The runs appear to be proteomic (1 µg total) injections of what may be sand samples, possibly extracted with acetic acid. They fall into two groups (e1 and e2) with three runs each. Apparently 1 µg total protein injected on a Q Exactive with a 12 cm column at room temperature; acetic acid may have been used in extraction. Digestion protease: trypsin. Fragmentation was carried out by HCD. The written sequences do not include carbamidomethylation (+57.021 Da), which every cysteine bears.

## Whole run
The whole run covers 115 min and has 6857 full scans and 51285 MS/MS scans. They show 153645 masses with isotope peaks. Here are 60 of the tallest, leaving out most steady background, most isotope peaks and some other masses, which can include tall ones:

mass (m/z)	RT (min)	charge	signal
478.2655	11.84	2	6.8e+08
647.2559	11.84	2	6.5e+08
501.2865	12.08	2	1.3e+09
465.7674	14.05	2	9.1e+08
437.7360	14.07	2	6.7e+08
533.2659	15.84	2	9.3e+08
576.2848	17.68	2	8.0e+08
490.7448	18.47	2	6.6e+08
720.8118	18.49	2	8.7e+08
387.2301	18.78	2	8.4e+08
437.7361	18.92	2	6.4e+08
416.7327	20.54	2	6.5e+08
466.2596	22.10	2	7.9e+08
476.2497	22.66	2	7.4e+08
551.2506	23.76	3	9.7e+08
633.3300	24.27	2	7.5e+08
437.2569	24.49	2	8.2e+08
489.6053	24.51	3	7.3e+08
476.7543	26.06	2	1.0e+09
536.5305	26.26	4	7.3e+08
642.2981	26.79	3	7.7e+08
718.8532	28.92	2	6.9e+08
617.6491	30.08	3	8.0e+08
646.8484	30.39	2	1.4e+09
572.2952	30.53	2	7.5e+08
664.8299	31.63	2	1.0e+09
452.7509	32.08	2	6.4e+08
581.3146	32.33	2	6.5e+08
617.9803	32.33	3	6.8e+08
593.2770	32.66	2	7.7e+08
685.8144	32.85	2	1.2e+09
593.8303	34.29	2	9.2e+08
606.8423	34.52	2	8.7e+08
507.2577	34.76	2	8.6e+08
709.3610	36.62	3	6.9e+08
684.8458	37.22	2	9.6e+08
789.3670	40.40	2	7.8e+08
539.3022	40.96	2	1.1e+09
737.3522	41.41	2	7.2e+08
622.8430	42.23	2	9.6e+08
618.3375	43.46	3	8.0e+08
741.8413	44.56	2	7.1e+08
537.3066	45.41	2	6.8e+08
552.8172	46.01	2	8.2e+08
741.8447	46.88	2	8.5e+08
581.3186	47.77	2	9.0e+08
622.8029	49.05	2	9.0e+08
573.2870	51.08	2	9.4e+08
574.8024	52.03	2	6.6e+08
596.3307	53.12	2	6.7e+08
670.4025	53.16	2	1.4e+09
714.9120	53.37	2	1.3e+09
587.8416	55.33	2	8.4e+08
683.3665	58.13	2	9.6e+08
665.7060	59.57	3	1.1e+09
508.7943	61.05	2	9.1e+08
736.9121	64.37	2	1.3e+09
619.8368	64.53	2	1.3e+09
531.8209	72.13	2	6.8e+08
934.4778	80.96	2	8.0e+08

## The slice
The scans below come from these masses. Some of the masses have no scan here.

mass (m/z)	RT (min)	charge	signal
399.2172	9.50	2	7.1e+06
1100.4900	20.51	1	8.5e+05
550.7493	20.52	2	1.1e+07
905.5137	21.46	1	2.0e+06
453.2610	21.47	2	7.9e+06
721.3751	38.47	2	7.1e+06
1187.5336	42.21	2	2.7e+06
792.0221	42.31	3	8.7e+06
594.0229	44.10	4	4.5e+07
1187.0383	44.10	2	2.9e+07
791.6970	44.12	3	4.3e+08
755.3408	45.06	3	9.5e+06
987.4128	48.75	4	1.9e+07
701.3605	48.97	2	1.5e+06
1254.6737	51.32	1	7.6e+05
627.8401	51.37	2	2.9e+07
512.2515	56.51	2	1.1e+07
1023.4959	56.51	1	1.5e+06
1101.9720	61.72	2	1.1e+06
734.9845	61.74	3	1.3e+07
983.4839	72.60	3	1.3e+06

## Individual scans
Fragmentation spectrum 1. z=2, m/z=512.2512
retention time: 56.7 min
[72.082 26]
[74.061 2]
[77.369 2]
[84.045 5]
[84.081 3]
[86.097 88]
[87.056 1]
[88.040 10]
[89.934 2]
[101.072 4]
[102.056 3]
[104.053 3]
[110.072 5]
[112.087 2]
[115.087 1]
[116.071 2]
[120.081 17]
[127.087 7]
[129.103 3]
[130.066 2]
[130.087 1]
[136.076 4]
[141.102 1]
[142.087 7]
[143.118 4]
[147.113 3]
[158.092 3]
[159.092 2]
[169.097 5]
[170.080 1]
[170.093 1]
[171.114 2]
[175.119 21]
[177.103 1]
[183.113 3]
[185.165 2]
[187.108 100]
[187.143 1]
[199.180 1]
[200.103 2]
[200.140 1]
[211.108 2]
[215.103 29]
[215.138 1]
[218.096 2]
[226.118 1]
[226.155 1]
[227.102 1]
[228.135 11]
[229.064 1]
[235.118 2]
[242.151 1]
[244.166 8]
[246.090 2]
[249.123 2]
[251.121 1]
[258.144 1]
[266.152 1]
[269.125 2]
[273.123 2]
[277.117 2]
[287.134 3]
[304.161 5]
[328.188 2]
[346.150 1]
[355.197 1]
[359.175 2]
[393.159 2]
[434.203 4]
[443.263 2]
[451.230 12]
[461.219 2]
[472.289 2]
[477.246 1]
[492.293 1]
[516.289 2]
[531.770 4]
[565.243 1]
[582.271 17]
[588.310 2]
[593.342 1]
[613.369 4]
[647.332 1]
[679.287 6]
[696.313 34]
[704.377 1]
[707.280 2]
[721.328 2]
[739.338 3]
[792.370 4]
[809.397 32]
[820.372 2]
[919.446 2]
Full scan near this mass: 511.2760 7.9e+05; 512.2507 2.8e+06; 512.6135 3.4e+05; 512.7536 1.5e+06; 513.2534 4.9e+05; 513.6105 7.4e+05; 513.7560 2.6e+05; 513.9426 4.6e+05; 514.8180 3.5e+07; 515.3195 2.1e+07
Call: DVLNMFER (99%)
Labelled peaks: 187.108 [a2], 86.097 [L/I immonium], 696.313 [y5], 809.397 [y6], 215.103 [b2], 72.082 [V immonium], 175.119 [y1], 582.271 [y4], 120.081 [F immonium], 451.230 [y3], 228.135 [int LN], 88.040 [a1], 679.287 [y5-NH3], 84.045 [E-H2O immonium], 304.161 [y2], 792.370 [y6-NH3], 434.203 [y3-NH3], 287.134 [y2-NH3], 104.053 [M immonium], 102.056 [E immonium], 158.092 [y1-NH3], 277.117 [int FE], 328.188 [b3], 249.123 [int FE-CO], 246.090 [int NM], 393.159 [int NMF], 218.096 [int NM-CO], 112.087 [R-NH3 immonium], 359.175 [int LNM], 87.056 [N immonium], 200.140 [int LN-CO], 565.243 [y4-NH3]

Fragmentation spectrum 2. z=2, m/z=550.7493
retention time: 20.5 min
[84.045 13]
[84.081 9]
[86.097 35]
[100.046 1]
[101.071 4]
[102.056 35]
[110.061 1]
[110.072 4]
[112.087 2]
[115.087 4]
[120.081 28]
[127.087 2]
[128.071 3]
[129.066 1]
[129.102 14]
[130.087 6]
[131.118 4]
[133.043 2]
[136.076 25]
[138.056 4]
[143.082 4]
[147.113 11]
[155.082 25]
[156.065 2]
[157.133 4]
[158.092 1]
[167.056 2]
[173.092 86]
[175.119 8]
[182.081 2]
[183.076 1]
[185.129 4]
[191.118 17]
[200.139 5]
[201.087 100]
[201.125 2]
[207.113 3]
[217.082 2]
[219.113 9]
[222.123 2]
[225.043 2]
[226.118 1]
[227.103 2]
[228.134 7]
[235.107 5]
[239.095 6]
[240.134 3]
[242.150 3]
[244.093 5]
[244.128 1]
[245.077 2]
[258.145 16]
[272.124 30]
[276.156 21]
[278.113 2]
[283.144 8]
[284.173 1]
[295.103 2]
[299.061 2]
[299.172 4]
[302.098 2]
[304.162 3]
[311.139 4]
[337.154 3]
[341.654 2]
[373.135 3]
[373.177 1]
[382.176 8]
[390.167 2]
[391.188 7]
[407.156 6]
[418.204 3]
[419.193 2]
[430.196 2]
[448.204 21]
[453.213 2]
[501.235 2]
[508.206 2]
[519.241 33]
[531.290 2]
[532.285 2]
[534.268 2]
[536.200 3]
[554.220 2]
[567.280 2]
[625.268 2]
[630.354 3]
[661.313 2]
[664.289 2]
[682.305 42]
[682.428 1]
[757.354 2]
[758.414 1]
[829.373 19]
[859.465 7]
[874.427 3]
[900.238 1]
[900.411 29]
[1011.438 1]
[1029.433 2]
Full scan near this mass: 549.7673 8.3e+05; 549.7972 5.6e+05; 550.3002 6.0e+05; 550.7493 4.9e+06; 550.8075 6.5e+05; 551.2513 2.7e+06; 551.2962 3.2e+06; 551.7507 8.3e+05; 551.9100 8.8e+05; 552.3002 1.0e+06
Call: AEAFYAGDEK (99%)
Labelled peaks: 201.087 [b2], 173.092 [a2], 682.305 [y6], 102.056 [E immonium], 519.241 [y5], 272.124 [b3], 900.411 [y8], 120.081 [F immonium], 136.076 [Y immonium], 276.156 [y2], 448.204 [y4], 829.373 [y7], 191.118 [int AF-CO], 258.145 [y2-H2O], 129.102 [y1-H2O], 84.045 [E-H2O immonium], 147.113 [y1], 84.081 [K-NH3 immonium], 219.113 [int AF], 283.144 [int FY-CO], 382.176 [int AFY], 407.156 [int YAGD], 130.087 [y1-NH3], 235.107 [int YA], 244.093 [int AGD], 311.139 [int FY], 101.071 [int AG-CO], 207.113 [int YA-CO], 373.135 [int AGDE], 664.289 [y6-H2O], 453.213 [int AFYA], 302.098 [int GDE], 245.077 [int DE], 419.193 [b4], 341.654 [y6^2], 217.082 [int DE-CO], 501.235 [y5-H2O], 430.196 [y4-H2O], 183.076 [b2-H2O], 244.128 [a3], 1011.438 [y9-H2O], 129.066 [int AG]

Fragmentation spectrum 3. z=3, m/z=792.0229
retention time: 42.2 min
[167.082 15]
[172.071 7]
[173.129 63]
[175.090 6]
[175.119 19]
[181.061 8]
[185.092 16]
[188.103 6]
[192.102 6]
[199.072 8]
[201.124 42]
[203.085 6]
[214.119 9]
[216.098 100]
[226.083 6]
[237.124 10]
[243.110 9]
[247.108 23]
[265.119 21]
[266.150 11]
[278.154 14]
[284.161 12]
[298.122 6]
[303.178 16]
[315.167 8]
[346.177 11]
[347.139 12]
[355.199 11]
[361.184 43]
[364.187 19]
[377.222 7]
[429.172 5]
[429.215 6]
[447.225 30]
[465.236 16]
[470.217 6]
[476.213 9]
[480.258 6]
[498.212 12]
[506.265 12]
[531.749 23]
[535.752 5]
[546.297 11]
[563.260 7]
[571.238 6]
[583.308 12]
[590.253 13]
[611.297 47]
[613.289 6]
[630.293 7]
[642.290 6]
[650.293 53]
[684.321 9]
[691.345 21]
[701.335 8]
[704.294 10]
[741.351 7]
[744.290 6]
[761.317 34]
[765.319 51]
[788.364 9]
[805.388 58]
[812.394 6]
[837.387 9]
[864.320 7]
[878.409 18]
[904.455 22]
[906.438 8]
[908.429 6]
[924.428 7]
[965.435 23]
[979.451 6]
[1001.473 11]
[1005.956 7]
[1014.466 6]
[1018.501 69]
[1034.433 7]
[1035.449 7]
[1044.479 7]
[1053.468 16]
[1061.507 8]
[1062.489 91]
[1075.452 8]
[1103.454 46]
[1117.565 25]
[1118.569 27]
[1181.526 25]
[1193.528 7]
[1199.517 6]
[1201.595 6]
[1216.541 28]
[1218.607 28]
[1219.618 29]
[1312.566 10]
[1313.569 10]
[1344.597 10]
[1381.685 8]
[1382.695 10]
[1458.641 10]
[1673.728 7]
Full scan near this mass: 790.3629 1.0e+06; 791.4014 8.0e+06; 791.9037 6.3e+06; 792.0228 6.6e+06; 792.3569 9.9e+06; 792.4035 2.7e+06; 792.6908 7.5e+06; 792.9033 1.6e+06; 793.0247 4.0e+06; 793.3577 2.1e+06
Call: MAASHLPESEQMPSLN[Deamidated]SMEQR (99%)
Labelled peaks: 1062.489 [y9], 650.293 [y5], 765.319 [y6], 611.297 [b6], 1181.526 [b11], 965.435 [y8], 531.749 [y9^2], 175.119 [y1], 878.409 [y7], 1053.468 [b10], 303.178 [y2], 498.212 [b5], 1313.569 [b12 13C], 1312.566 [b12], 837.387 [b8], 1044.479 [y9-H2O], 924.428 [b9], 1193.528 [y10], 1035.449 [b10-H2O], 563.260 [y4], 571.238 [int PESEQ], 175.090 [a2], 203.085 [b2], 429.215 [int MPSL], 470.217 [a5]

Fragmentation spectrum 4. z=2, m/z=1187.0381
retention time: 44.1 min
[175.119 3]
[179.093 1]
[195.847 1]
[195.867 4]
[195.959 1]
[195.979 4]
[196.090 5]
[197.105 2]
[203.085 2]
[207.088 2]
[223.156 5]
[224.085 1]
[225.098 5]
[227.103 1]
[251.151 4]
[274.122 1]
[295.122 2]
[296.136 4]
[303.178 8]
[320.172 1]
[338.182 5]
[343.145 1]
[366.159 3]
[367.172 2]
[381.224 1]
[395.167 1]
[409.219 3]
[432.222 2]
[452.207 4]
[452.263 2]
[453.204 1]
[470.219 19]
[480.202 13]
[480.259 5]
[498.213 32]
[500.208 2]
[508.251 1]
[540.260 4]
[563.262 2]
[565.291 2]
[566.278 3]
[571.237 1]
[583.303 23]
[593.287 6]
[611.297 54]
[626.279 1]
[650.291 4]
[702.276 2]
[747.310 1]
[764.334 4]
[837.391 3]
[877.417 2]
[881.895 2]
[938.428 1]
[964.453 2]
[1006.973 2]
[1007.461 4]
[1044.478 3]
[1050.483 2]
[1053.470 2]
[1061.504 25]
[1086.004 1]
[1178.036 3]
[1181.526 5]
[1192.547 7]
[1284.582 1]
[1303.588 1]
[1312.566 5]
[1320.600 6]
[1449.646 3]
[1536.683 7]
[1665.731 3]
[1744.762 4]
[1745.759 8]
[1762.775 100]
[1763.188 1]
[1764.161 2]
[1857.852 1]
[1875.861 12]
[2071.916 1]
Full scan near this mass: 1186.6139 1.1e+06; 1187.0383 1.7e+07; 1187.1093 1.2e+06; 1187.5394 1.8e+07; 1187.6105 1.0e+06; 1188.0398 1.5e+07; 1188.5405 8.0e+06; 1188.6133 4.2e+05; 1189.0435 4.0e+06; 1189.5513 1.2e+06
Against scan 3, this peptide measures about 0.99 Da lighter. The peaks in common include scan 3's b8, b10, b11, b12, y1, y2, y4 and y5. Shifted by that mass: that scan's y6 to 764.334, y7 to 877.417, y8 to 964.453, y9 to 1061.504, y10 to 1192.547.
Call: MAASHLPESEQMPSLNSMEQR (99%)
Labelled peaks: 1762.775 [y15], 611.297 [b6], 498.213 [b5], 1061.504 [y9], 583.303 [a6], 470.219 [a5], 480.202 [b5-H2O], 1875.861 [y16], 1745.759 [y15-NH3], 303.178 [y2], 1192.547 [y10], 1536.683 [y13], 593.287 [b6-H2O], 1320.600 [y11], 1181.526 [b11], 1312.566 [b12], 225.098 [int SH], 338.182 [int SHL], 223.156 [int HL-CO], 251.151 [int HL], 296.136 [int ASH], 650.291 [y5], 1744.762 [y15-H2O], 764.334 [y6], 1449.646 [y12], 1178.036 [precursor-H2O^2], 1665.731 [y14], 175.119 [y1], 409.219 [int ASHL], 1044.478 [y9-NH3], 837.391 [b8], 367.172 [int AASH], 1050.483 [y18^2], 1053.470 [b10], 432.222 [y3], 203.085 [b2], 1006.973 [y17^2], 877.417 [y7], 207.088 [int SH-H2O], 563.262 [y4], 702.276 [int PESEQM], 197.105 [int SH-CO], 964.453 [y8], 881.895 [y15^2], 1303.588 [y11-NH3], 571.237 [int PESEQ], 227.103 [int PE], 1086.004 [y19^2], 1857.852 [y16-H2O], 747.310 [y6-NH3], 320.172 [int SHL-H2O], 938.428 [y16^2], 274.122 [b3], 343.145 [b4-H2O]

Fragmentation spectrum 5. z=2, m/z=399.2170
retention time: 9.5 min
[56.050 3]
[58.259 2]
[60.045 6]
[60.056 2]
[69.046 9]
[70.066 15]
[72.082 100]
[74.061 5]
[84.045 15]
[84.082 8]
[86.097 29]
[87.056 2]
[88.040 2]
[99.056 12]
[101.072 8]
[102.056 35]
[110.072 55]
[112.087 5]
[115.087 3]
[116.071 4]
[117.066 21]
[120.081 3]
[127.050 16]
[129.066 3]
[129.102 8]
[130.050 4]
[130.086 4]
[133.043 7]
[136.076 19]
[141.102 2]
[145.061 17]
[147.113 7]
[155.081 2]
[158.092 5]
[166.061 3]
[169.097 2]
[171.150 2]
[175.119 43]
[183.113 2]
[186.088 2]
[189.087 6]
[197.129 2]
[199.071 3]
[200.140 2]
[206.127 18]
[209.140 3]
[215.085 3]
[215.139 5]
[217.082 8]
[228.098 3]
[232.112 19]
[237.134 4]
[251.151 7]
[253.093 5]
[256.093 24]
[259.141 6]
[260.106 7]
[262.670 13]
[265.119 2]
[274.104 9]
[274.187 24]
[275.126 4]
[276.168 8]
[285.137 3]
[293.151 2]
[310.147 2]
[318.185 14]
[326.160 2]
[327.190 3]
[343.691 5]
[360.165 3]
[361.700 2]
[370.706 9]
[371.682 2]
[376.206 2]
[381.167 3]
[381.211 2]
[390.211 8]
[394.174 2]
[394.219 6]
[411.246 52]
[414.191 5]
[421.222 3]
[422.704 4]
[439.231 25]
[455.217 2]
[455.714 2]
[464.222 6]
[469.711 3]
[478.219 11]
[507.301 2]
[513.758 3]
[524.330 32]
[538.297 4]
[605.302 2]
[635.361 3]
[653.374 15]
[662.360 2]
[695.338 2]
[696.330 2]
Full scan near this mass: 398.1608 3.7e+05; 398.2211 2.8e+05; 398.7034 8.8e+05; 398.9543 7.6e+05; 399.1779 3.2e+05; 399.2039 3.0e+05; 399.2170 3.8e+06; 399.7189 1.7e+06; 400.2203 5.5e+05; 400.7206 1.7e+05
Call: GSEIHVR (99%)
Labelled peaks: 72.082 [V immonium], 110.072 [H immonium], 411.246 [y3], 175.119 [y1], 102.056 [E immonium], 524.330 [y4], 86.097 [L/I immonium], 256.093 [b3-H2O], 274.187 [y2], 117.066 [a2], 145.061 [b2], 127.050 [b2-H2O], 653.374 [y5], 84.045 [E-H2O immonium], 318.185 [y5-H2O^2], 262.670 [y4^2], 370.706 [y6^2], 274.104 [b3], 217.082 [int SE], 390.211 [precursor-H2O^2], 251.151 [int IH], 394.219 [y3-NH3], 60.045 [S immonium], 189.087 [int SE-CO], 112.087 [R-NH3 immonium], 158.092 [y1-NH3], 237.134 [int HV], 209.140 [int HV-CO], 635.361 [y5-H2O], 199.071 [int SE-H2O], 327.190 [y5^2], 361.700 [y6-H2O^2], 605.302 [b6-H2O], 507.301 [y4-NH3]

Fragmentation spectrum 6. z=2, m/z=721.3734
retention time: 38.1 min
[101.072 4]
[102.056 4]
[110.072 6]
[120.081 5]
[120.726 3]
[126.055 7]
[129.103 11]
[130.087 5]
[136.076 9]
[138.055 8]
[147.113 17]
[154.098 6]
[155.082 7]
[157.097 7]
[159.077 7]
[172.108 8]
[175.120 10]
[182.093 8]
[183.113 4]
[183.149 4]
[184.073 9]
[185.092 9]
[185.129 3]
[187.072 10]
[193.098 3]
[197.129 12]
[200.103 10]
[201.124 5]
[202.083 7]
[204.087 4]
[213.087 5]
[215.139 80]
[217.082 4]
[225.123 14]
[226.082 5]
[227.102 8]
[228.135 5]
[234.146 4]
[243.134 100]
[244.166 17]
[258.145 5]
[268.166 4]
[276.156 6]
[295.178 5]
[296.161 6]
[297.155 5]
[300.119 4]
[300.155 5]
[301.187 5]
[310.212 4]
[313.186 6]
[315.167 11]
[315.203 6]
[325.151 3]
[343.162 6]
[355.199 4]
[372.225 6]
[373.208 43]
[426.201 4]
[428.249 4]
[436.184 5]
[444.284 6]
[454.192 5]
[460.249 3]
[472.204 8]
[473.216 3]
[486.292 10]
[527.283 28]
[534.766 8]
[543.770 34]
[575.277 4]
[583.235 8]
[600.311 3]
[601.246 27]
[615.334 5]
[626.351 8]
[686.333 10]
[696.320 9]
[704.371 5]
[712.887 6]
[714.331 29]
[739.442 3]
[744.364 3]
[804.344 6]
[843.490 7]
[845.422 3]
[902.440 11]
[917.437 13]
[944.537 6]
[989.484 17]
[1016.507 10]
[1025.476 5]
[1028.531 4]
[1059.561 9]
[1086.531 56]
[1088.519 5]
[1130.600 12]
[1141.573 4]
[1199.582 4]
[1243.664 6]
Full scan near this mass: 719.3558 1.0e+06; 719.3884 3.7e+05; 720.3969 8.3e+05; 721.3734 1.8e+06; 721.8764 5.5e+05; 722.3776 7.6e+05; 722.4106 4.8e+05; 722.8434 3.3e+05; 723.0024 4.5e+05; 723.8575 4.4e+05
Call: ELIPSGTEEIPEK (99%)
Labelled peaks: 243.134 [b2], 215.139 [a2], 1086.531 [y10], 373.208 [y3], 543.770 [y10^2], 601.246 [int PSGTEE], 989.484 [y9], 147.113 [y1], 225.123 [b2-H2O], 902.440 [y8], 129.103 [y1-H2O], 486.292 [y4], 185.092 [int PS], 472.204 [int PSGTE], 534.766 [y10-H2O^2], 227.102 [int PE], 157.097 [int PS-CO], 159.077 [int GT], 343.162 [int PSGT], 276.156 [y2], 130.087 [y1-NH3], 258.145 [y2-H2O], 615.334 [y5], 102.056 [a1], 355.199 [y3-H2O], 845.422 [y7], 600.311 [y11^2]

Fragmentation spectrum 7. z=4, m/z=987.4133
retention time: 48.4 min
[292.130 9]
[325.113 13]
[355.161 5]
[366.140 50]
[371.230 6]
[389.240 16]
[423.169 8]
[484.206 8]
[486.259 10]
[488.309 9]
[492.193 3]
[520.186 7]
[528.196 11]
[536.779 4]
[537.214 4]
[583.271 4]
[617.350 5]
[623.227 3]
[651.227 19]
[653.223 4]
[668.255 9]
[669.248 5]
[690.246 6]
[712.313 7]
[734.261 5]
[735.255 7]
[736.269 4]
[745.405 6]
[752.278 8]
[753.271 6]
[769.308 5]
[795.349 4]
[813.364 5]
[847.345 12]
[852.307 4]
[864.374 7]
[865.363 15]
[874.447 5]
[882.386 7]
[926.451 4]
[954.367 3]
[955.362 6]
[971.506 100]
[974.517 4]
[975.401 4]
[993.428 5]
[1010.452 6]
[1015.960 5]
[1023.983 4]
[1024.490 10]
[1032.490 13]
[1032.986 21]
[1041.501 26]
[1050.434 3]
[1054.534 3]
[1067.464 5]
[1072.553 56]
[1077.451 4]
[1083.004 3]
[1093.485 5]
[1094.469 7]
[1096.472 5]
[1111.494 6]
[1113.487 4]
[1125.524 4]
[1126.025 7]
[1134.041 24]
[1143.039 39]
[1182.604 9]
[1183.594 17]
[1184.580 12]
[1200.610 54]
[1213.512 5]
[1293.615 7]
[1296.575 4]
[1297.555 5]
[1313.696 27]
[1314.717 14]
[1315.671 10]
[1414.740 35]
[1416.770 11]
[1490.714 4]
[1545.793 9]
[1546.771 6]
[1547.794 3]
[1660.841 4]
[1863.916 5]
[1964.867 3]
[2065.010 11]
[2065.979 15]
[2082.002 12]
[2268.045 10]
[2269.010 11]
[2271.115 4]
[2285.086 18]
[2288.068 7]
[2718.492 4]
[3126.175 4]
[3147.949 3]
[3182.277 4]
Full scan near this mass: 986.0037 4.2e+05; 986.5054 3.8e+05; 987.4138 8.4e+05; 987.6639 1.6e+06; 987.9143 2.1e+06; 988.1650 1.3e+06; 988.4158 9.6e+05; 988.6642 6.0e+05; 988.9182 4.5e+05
Call: unidentified

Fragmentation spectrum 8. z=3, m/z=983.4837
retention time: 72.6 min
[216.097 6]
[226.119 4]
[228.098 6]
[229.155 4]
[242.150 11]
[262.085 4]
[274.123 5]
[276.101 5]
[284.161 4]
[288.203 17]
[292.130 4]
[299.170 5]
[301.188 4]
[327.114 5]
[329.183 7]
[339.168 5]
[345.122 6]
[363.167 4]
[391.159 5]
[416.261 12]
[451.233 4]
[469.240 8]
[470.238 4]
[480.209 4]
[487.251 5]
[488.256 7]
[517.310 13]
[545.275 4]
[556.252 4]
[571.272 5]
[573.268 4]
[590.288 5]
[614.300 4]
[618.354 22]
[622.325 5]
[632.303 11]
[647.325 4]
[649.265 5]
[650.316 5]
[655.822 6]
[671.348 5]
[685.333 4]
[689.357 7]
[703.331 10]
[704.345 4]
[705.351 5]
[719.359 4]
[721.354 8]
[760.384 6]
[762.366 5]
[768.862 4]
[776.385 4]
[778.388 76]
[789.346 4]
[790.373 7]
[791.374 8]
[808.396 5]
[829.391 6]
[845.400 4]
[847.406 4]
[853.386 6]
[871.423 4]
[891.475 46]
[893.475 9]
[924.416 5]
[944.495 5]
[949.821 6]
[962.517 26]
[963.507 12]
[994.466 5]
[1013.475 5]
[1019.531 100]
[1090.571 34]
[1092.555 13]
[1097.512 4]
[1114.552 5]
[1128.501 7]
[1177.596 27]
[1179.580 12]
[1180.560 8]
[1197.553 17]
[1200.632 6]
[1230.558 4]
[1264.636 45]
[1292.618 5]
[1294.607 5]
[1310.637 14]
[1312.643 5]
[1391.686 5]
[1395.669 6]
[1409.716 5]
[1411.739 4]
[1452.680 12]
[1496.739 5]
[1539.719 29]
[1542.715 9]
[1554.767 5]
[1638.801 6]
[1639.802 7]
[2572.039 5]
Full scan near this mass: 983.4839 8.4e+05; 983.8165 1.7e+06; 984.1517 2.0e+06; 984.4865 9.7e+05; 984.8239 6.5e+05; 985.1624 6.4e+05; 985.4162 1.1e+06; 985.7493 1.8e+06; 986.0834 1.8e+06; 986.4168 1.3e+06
Call: GLASGTYASGFGQLVSGMSSAGAICTTQIR (99%)
Labelled peaks: 1019.531 [y9], 778.388 [y6], 891.475 [y7], 1264.636 [y12], 1090.571 [y10], 1539.719 [y15], 1177.596 [y11], 962.517 [y8], 618.354 [y5], 288.203 [y2], 1197.553 [b13], 1310.637 [b14], 517.310 [y4], 1452.680 [y14], 416.261 [y3], 632.303 [b7-H2O], 242.150 [b3], 703.331 [b8-H2O], 721.354 [b8], 469.240 [b6-H2O], 790.373 [b9-H2O], 1639.802 [y16 13C], 329.183 [b4], 1638.801 [y16], 216.097 [int ASG], 760.384 [y6-H2O], 1395.669 [y13], 487.251 [b6], 1114.552 [y22^2], 994.466 [b11-H2O], 944.495 [y8-H2O], 650.316 [b7], 299.170 [int GQL], 276.101 [int SGM], 1391.686 [b15-H2O], 808.396 [b9], 622.325 [a7], 1409.716 [b15], 274.123 [int IC], 1292.618 [b14-H2O], 1496.739 [b16], 262.085 [int CT], 847.406 [b10-H2O], 363.167 [int ASGF], 301.188 [a4], 292.130 [int SGF]

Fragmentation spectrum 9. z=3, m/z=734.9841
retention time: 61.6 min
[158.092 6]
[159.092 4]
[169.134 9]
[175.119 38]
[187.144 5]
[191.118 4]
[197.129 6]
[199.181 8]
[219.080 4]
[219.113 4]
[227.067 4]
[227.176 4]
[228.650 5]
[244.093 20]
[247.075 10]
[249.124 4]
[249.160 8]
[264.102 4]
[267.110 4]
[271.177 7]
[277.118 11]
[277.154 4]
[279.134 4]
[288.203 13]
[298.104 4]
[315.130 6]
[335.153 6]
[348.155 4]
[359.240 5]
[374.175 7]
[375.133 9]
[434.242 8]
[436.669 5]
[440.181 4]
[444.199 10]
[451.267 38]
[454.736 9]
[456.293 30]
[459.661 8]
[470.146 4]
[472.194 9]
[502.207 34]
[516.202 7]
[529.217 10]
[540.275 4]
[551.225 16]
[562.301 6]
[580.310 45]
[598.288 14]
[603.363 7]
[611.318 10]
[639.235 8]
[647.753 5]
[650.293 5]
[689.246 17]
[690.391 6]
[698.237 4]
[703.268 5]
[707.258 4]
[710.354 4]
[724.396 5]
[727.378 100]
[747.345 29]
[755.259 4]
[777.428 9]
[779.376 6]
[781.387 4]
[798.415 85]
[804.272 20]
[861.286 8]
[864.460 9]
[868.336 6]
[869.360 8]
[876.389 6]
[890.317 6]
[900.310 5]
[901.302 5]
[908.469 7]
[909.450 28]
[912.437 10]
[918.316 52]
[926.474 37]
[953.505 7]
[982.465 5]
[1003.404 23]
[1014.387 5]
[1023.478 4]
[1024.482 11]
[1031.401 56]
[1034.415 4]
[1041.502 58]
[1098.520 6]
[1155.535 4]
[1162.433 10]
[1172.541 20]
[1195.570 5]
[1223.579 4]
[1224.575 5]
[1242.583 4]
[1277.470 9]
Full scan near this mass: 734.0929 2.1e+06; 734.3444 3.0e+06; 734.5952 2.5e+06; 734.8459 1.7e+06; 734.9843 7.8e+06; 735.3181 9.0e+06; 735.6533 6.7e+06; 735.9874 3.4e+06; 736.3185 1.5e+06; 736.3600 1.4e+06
Call: YGNHGCN[Deamidated]GGLMDQAFEYIR (99%)
Labelled peaks: 727.378 [y5], 798.415 [y6], 1041.502 [y8], 1031.401 [b10], 918.316 [b9], 580.310 [y4], 175.119 [y1], 451.267 [y3], 926.474 [y7], 909.450 [y7-NH3], 1003.404 [a10], 1172.541 [y9], 804.272 [b7], 244.093 [int DQ], 689.246 [b6], 288.203 [y2], 1024.482 [y8-NH3], 277.118 [int FE], 444.199 [a4], 1162.433 [b11], 529.217 [b5], 247.075 [int MD], 1277.470 [b12], 454.736 [y7-H2O^2], 375.133 [int MDQ], 472.194 [b4], 249.160 [int YI-CO], 639.235 [b12^2], 434.242 [y3-NH3], 459.661 [b9^2], 271.177 [y2-NH3], 516.202 [b10^2], 908.469 [y7-H2O], 868.336 [b16-NH3^2], 315.130 [int DQA], 890.317 [a9], 562.301 [y4-H2O], 158.092 [y1-NH3], 703.268 [b13^2], 900.310 [b9-H2O], 440.181 [int FEY], 781.387 [y6-NH3], 191.118 [int AF-CO], 348.155 [int AFE], 249.124 [int FE-CO], 219.113 [int AF], 710.354 [y5-NH3], 219.080 [int MD-CO], 470.146 [int HGCN[Deamidated]], 277.154 [int YI]

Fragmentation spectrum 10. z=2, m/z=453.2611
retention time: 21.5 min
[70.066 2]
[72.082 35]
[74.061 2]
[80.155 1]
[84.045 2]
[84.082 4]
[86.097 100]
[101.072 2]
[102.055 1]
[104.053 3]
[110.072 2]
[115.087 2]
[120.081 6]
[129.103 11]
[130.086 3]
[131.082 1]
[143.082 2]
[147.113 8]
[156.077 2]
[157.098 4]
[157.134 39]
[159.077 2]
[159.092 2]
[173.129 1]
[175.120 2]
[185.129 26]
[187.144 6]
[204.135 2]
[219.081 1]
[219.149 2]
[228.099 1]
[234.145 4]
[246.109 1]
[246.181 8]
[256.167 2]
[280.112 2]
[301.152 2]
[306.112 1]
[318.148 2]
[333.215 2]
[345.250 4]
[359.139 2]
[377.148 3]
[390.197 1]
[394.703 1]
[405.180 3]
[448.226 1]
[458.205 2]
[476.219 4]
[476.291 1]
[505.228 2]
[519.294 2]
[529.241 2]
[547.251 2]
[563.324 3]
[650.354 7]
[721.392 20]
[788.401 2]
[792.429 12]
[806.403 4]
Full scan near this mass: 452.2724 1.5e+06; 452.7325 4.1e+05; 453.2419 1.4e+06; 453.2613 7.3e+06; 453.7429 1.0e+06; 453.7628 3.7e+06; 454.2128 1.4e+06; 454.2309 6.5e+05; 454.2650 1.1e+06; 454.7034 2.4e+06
Call: LAASSMVVK (99%)
Labelled peaks: 86.097 [L/I immonium], 157.134 [a2], 72.082 [V immonium], 185.129 [b2], 721.392 [y7], 792.429 [y8], 129.103 [y1-H2O], 147.113 [y1], 246.181 [y2], 650.354 [y6], 84.082 [K-NH3 immonium], 345.250 [y3], 377.148 [int ASSM], 130.086 [y1-NH3], 405.180 [int SSMV], 104.053 [M immonium], 563.324 [y5], 115.087 [int AA-CO], 159.077 [int AS], 318.148 [int SMV], 143.082 [int AA], 256.167 [b3], 228.099 [int ASS-H2O], 306.112 [int SSM], 219.081 [int SM], 131.082 [int AS-CO], 246.109 [int ASS], 476.291 [y4]

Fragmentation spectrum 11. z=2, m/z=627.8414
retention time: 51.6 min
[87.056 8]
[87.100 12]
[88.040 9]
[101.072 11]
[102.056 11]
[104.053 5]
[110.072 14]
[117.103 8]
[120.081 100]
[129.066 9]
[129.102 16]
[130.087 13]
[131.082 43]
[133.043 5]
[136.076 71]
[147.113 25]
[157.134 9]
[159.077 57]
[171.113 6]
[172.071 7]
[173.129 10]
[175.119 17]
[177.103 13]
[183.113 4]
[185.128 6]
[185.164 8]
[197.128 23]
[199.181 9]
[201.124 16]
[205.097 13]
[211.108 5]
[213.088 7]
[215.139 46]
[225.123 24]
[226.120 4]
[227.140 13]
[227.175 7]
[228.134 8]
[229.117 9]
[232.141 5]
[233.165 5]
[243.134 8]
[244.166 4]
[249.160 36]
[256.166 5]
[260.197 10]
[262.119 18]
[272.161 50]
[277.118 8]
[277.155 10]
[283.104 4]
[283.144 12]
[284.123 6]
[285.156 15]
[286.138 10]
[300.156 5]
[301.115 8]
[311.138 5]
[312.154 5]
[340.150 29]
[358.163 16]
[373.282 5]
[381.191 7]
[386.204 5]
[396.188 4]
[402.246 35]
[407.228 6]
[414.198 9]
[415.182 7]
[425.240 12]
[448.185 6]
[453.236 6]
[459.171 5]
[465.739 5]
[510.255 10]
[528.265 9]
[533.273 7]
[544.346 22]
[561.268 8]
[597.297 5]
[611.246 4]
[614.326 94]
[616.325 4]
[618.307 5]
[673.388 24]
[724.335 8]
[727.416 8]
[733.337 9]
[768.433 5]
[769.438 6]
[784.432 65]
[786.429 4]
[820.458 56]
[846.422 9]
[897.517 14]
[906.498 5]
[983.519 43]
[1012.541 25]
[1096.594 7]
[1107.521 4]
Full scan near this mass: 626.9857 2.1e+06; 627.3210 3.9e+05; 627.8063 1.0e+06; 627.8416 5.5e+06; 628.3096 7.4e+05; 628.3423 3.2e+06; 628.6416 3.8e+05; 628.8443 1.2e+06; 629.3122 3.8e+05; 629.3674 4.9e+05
Call: SALYFEGNLIK (99%)
Labelled peaks: 120.081 [F immonium], 136.076 [Y immonium], 159.077 [b2], 820.458 [y7], 272.161 [b3], 131.082 [a2], 983.519 [y8], 147.113 [y1], 673.388 [y6], 544.346 [y5], 129.102 [y1-H2O], 285.156 [int GNL], 130.087 [y1-NH3], 102.056 [E immonium], 260.197 [y2], 414.198 [int EGNL], 87.056 [N immonium], 301.115 [int EGN], 1096.594 [y9], 448.185 [int FEGN], 373.282 [y3], 244.166 [a3], 283.104 [int EGN-H2O]
Probably co-isolated: EIDIGIPDAVGR/2 at m/z 627.84, with 175.119 [y1], 232.141 [y2], 243.134 [b2], 358.163 [b3], 402.246 [y4], 528.265 [b5], 614.326 [y6], 784.432 [y8], 897.517 [y9], 1012.541 [y10]

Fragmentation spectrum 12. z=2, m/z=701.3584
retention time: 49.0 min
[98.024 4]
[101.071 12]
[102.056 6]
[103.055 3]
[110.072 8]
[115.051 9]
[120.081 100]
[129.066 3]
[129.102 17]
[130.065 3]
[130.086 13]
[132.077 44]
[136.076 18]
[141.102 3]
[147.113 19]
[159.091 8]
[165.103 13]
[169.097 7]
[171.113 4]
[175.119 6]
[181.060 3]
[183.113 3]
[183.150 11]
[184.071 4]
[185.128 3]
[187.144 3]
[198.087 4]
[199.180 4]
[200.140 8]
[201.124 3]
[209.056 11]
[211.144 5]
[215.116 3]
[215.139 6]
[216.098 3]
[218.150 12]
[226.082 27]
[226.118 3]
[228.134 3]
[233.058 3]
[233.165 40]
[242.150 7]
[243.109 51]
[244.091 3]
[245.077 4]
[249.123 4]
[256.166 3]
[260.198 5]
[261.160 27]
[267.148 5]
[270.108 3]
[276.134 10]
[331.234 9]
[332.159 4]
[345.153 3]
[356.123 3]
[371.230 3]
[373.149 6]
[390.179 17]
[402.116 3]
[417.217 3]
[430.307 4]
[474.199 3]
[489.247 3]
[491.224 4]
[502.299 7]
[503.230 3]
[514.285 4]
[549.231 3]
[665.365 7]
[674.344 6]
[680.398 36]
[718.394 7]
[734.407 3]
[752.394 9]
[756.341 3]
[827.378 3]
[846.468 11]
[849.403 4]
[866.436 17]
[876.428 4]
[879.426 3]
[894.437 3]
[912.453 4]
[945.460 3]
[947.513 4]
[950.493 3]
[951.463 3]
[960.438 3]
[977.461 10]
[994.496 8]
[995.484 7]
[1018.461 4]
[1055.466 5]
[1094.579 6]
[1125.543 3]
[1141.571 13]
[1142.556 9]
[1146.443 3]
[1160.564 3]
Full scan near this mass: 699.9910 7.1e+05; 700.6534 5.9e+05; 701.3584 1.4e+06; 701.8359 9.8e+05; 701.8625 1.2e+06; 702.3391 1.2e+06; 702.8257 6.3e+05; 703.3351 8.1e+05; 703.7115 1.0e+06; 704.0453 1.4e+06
Call: LFFQNSYNQLK (90%)
Labelled peaks: 120.081 [F immonium], 233.165 [a2], 261.160 [b2], 147.113 [y1], 136.076 [Y immonium], 129.102 [y1-H2O], 866.436 [y7], 390.179 [int FQN], 130.086 [y1-NH3], 1141.571 [y9], 101.071 [Q immonium], 977.461 [y8-NH3], 752.394 [y6], 994.496 [y8], 502.299 [y4], 665.365 [y5], 260.198 [y2], 849.403 [y7-NH3], 371.230 [y3-NH3]

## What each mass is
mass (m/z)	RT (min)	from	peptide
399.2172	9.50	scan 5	GSEIHVR
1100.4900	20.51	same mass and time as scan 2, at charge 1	AEAFYAGDEK
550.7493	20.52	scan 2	AEAFYAGDEK
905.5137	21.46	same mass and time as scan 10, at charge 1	LAASSMVVK
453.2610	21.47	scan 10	LAASSMVVK
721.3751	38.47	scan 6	ELIPSGTEEIPEK
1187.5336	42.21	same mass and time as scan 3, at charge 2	MAASHLPESEQMPSLN[Deamidated]SMEQR
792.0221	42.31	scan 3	MAASHLPESEQMPSLN[Deamidated]SMEQR
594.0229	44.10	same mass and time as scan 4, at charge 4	MAASHLPESEQMPSLNSMEQR
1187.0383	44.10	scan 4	MAASHLPESEQMPSLNSMEQR
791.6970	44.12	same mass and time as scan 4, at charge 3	MAASHLPESEQMPSLNSMEQR
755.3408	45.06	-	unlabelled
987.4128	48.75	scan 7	unlabelled
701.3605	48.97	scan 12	LFFQNSYNQLK
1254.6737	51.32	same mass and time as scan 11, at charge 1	SALYFEGNLIK
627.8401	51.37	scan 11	SALYFEGNLIK
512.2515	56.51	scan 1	DVLNMFER
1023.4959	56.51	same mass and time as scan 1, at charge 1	DVLNMFER
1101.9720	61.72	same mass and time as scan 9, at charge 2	YGNHGCN[Deamidated]GGLMDQAFEYIR
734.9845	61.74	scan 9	YGNHGCN[Deamidated]GGLMDQAFEYIR
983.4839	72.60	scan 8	GLASGTYASGFGQLVSGMSSAGAICTTQIR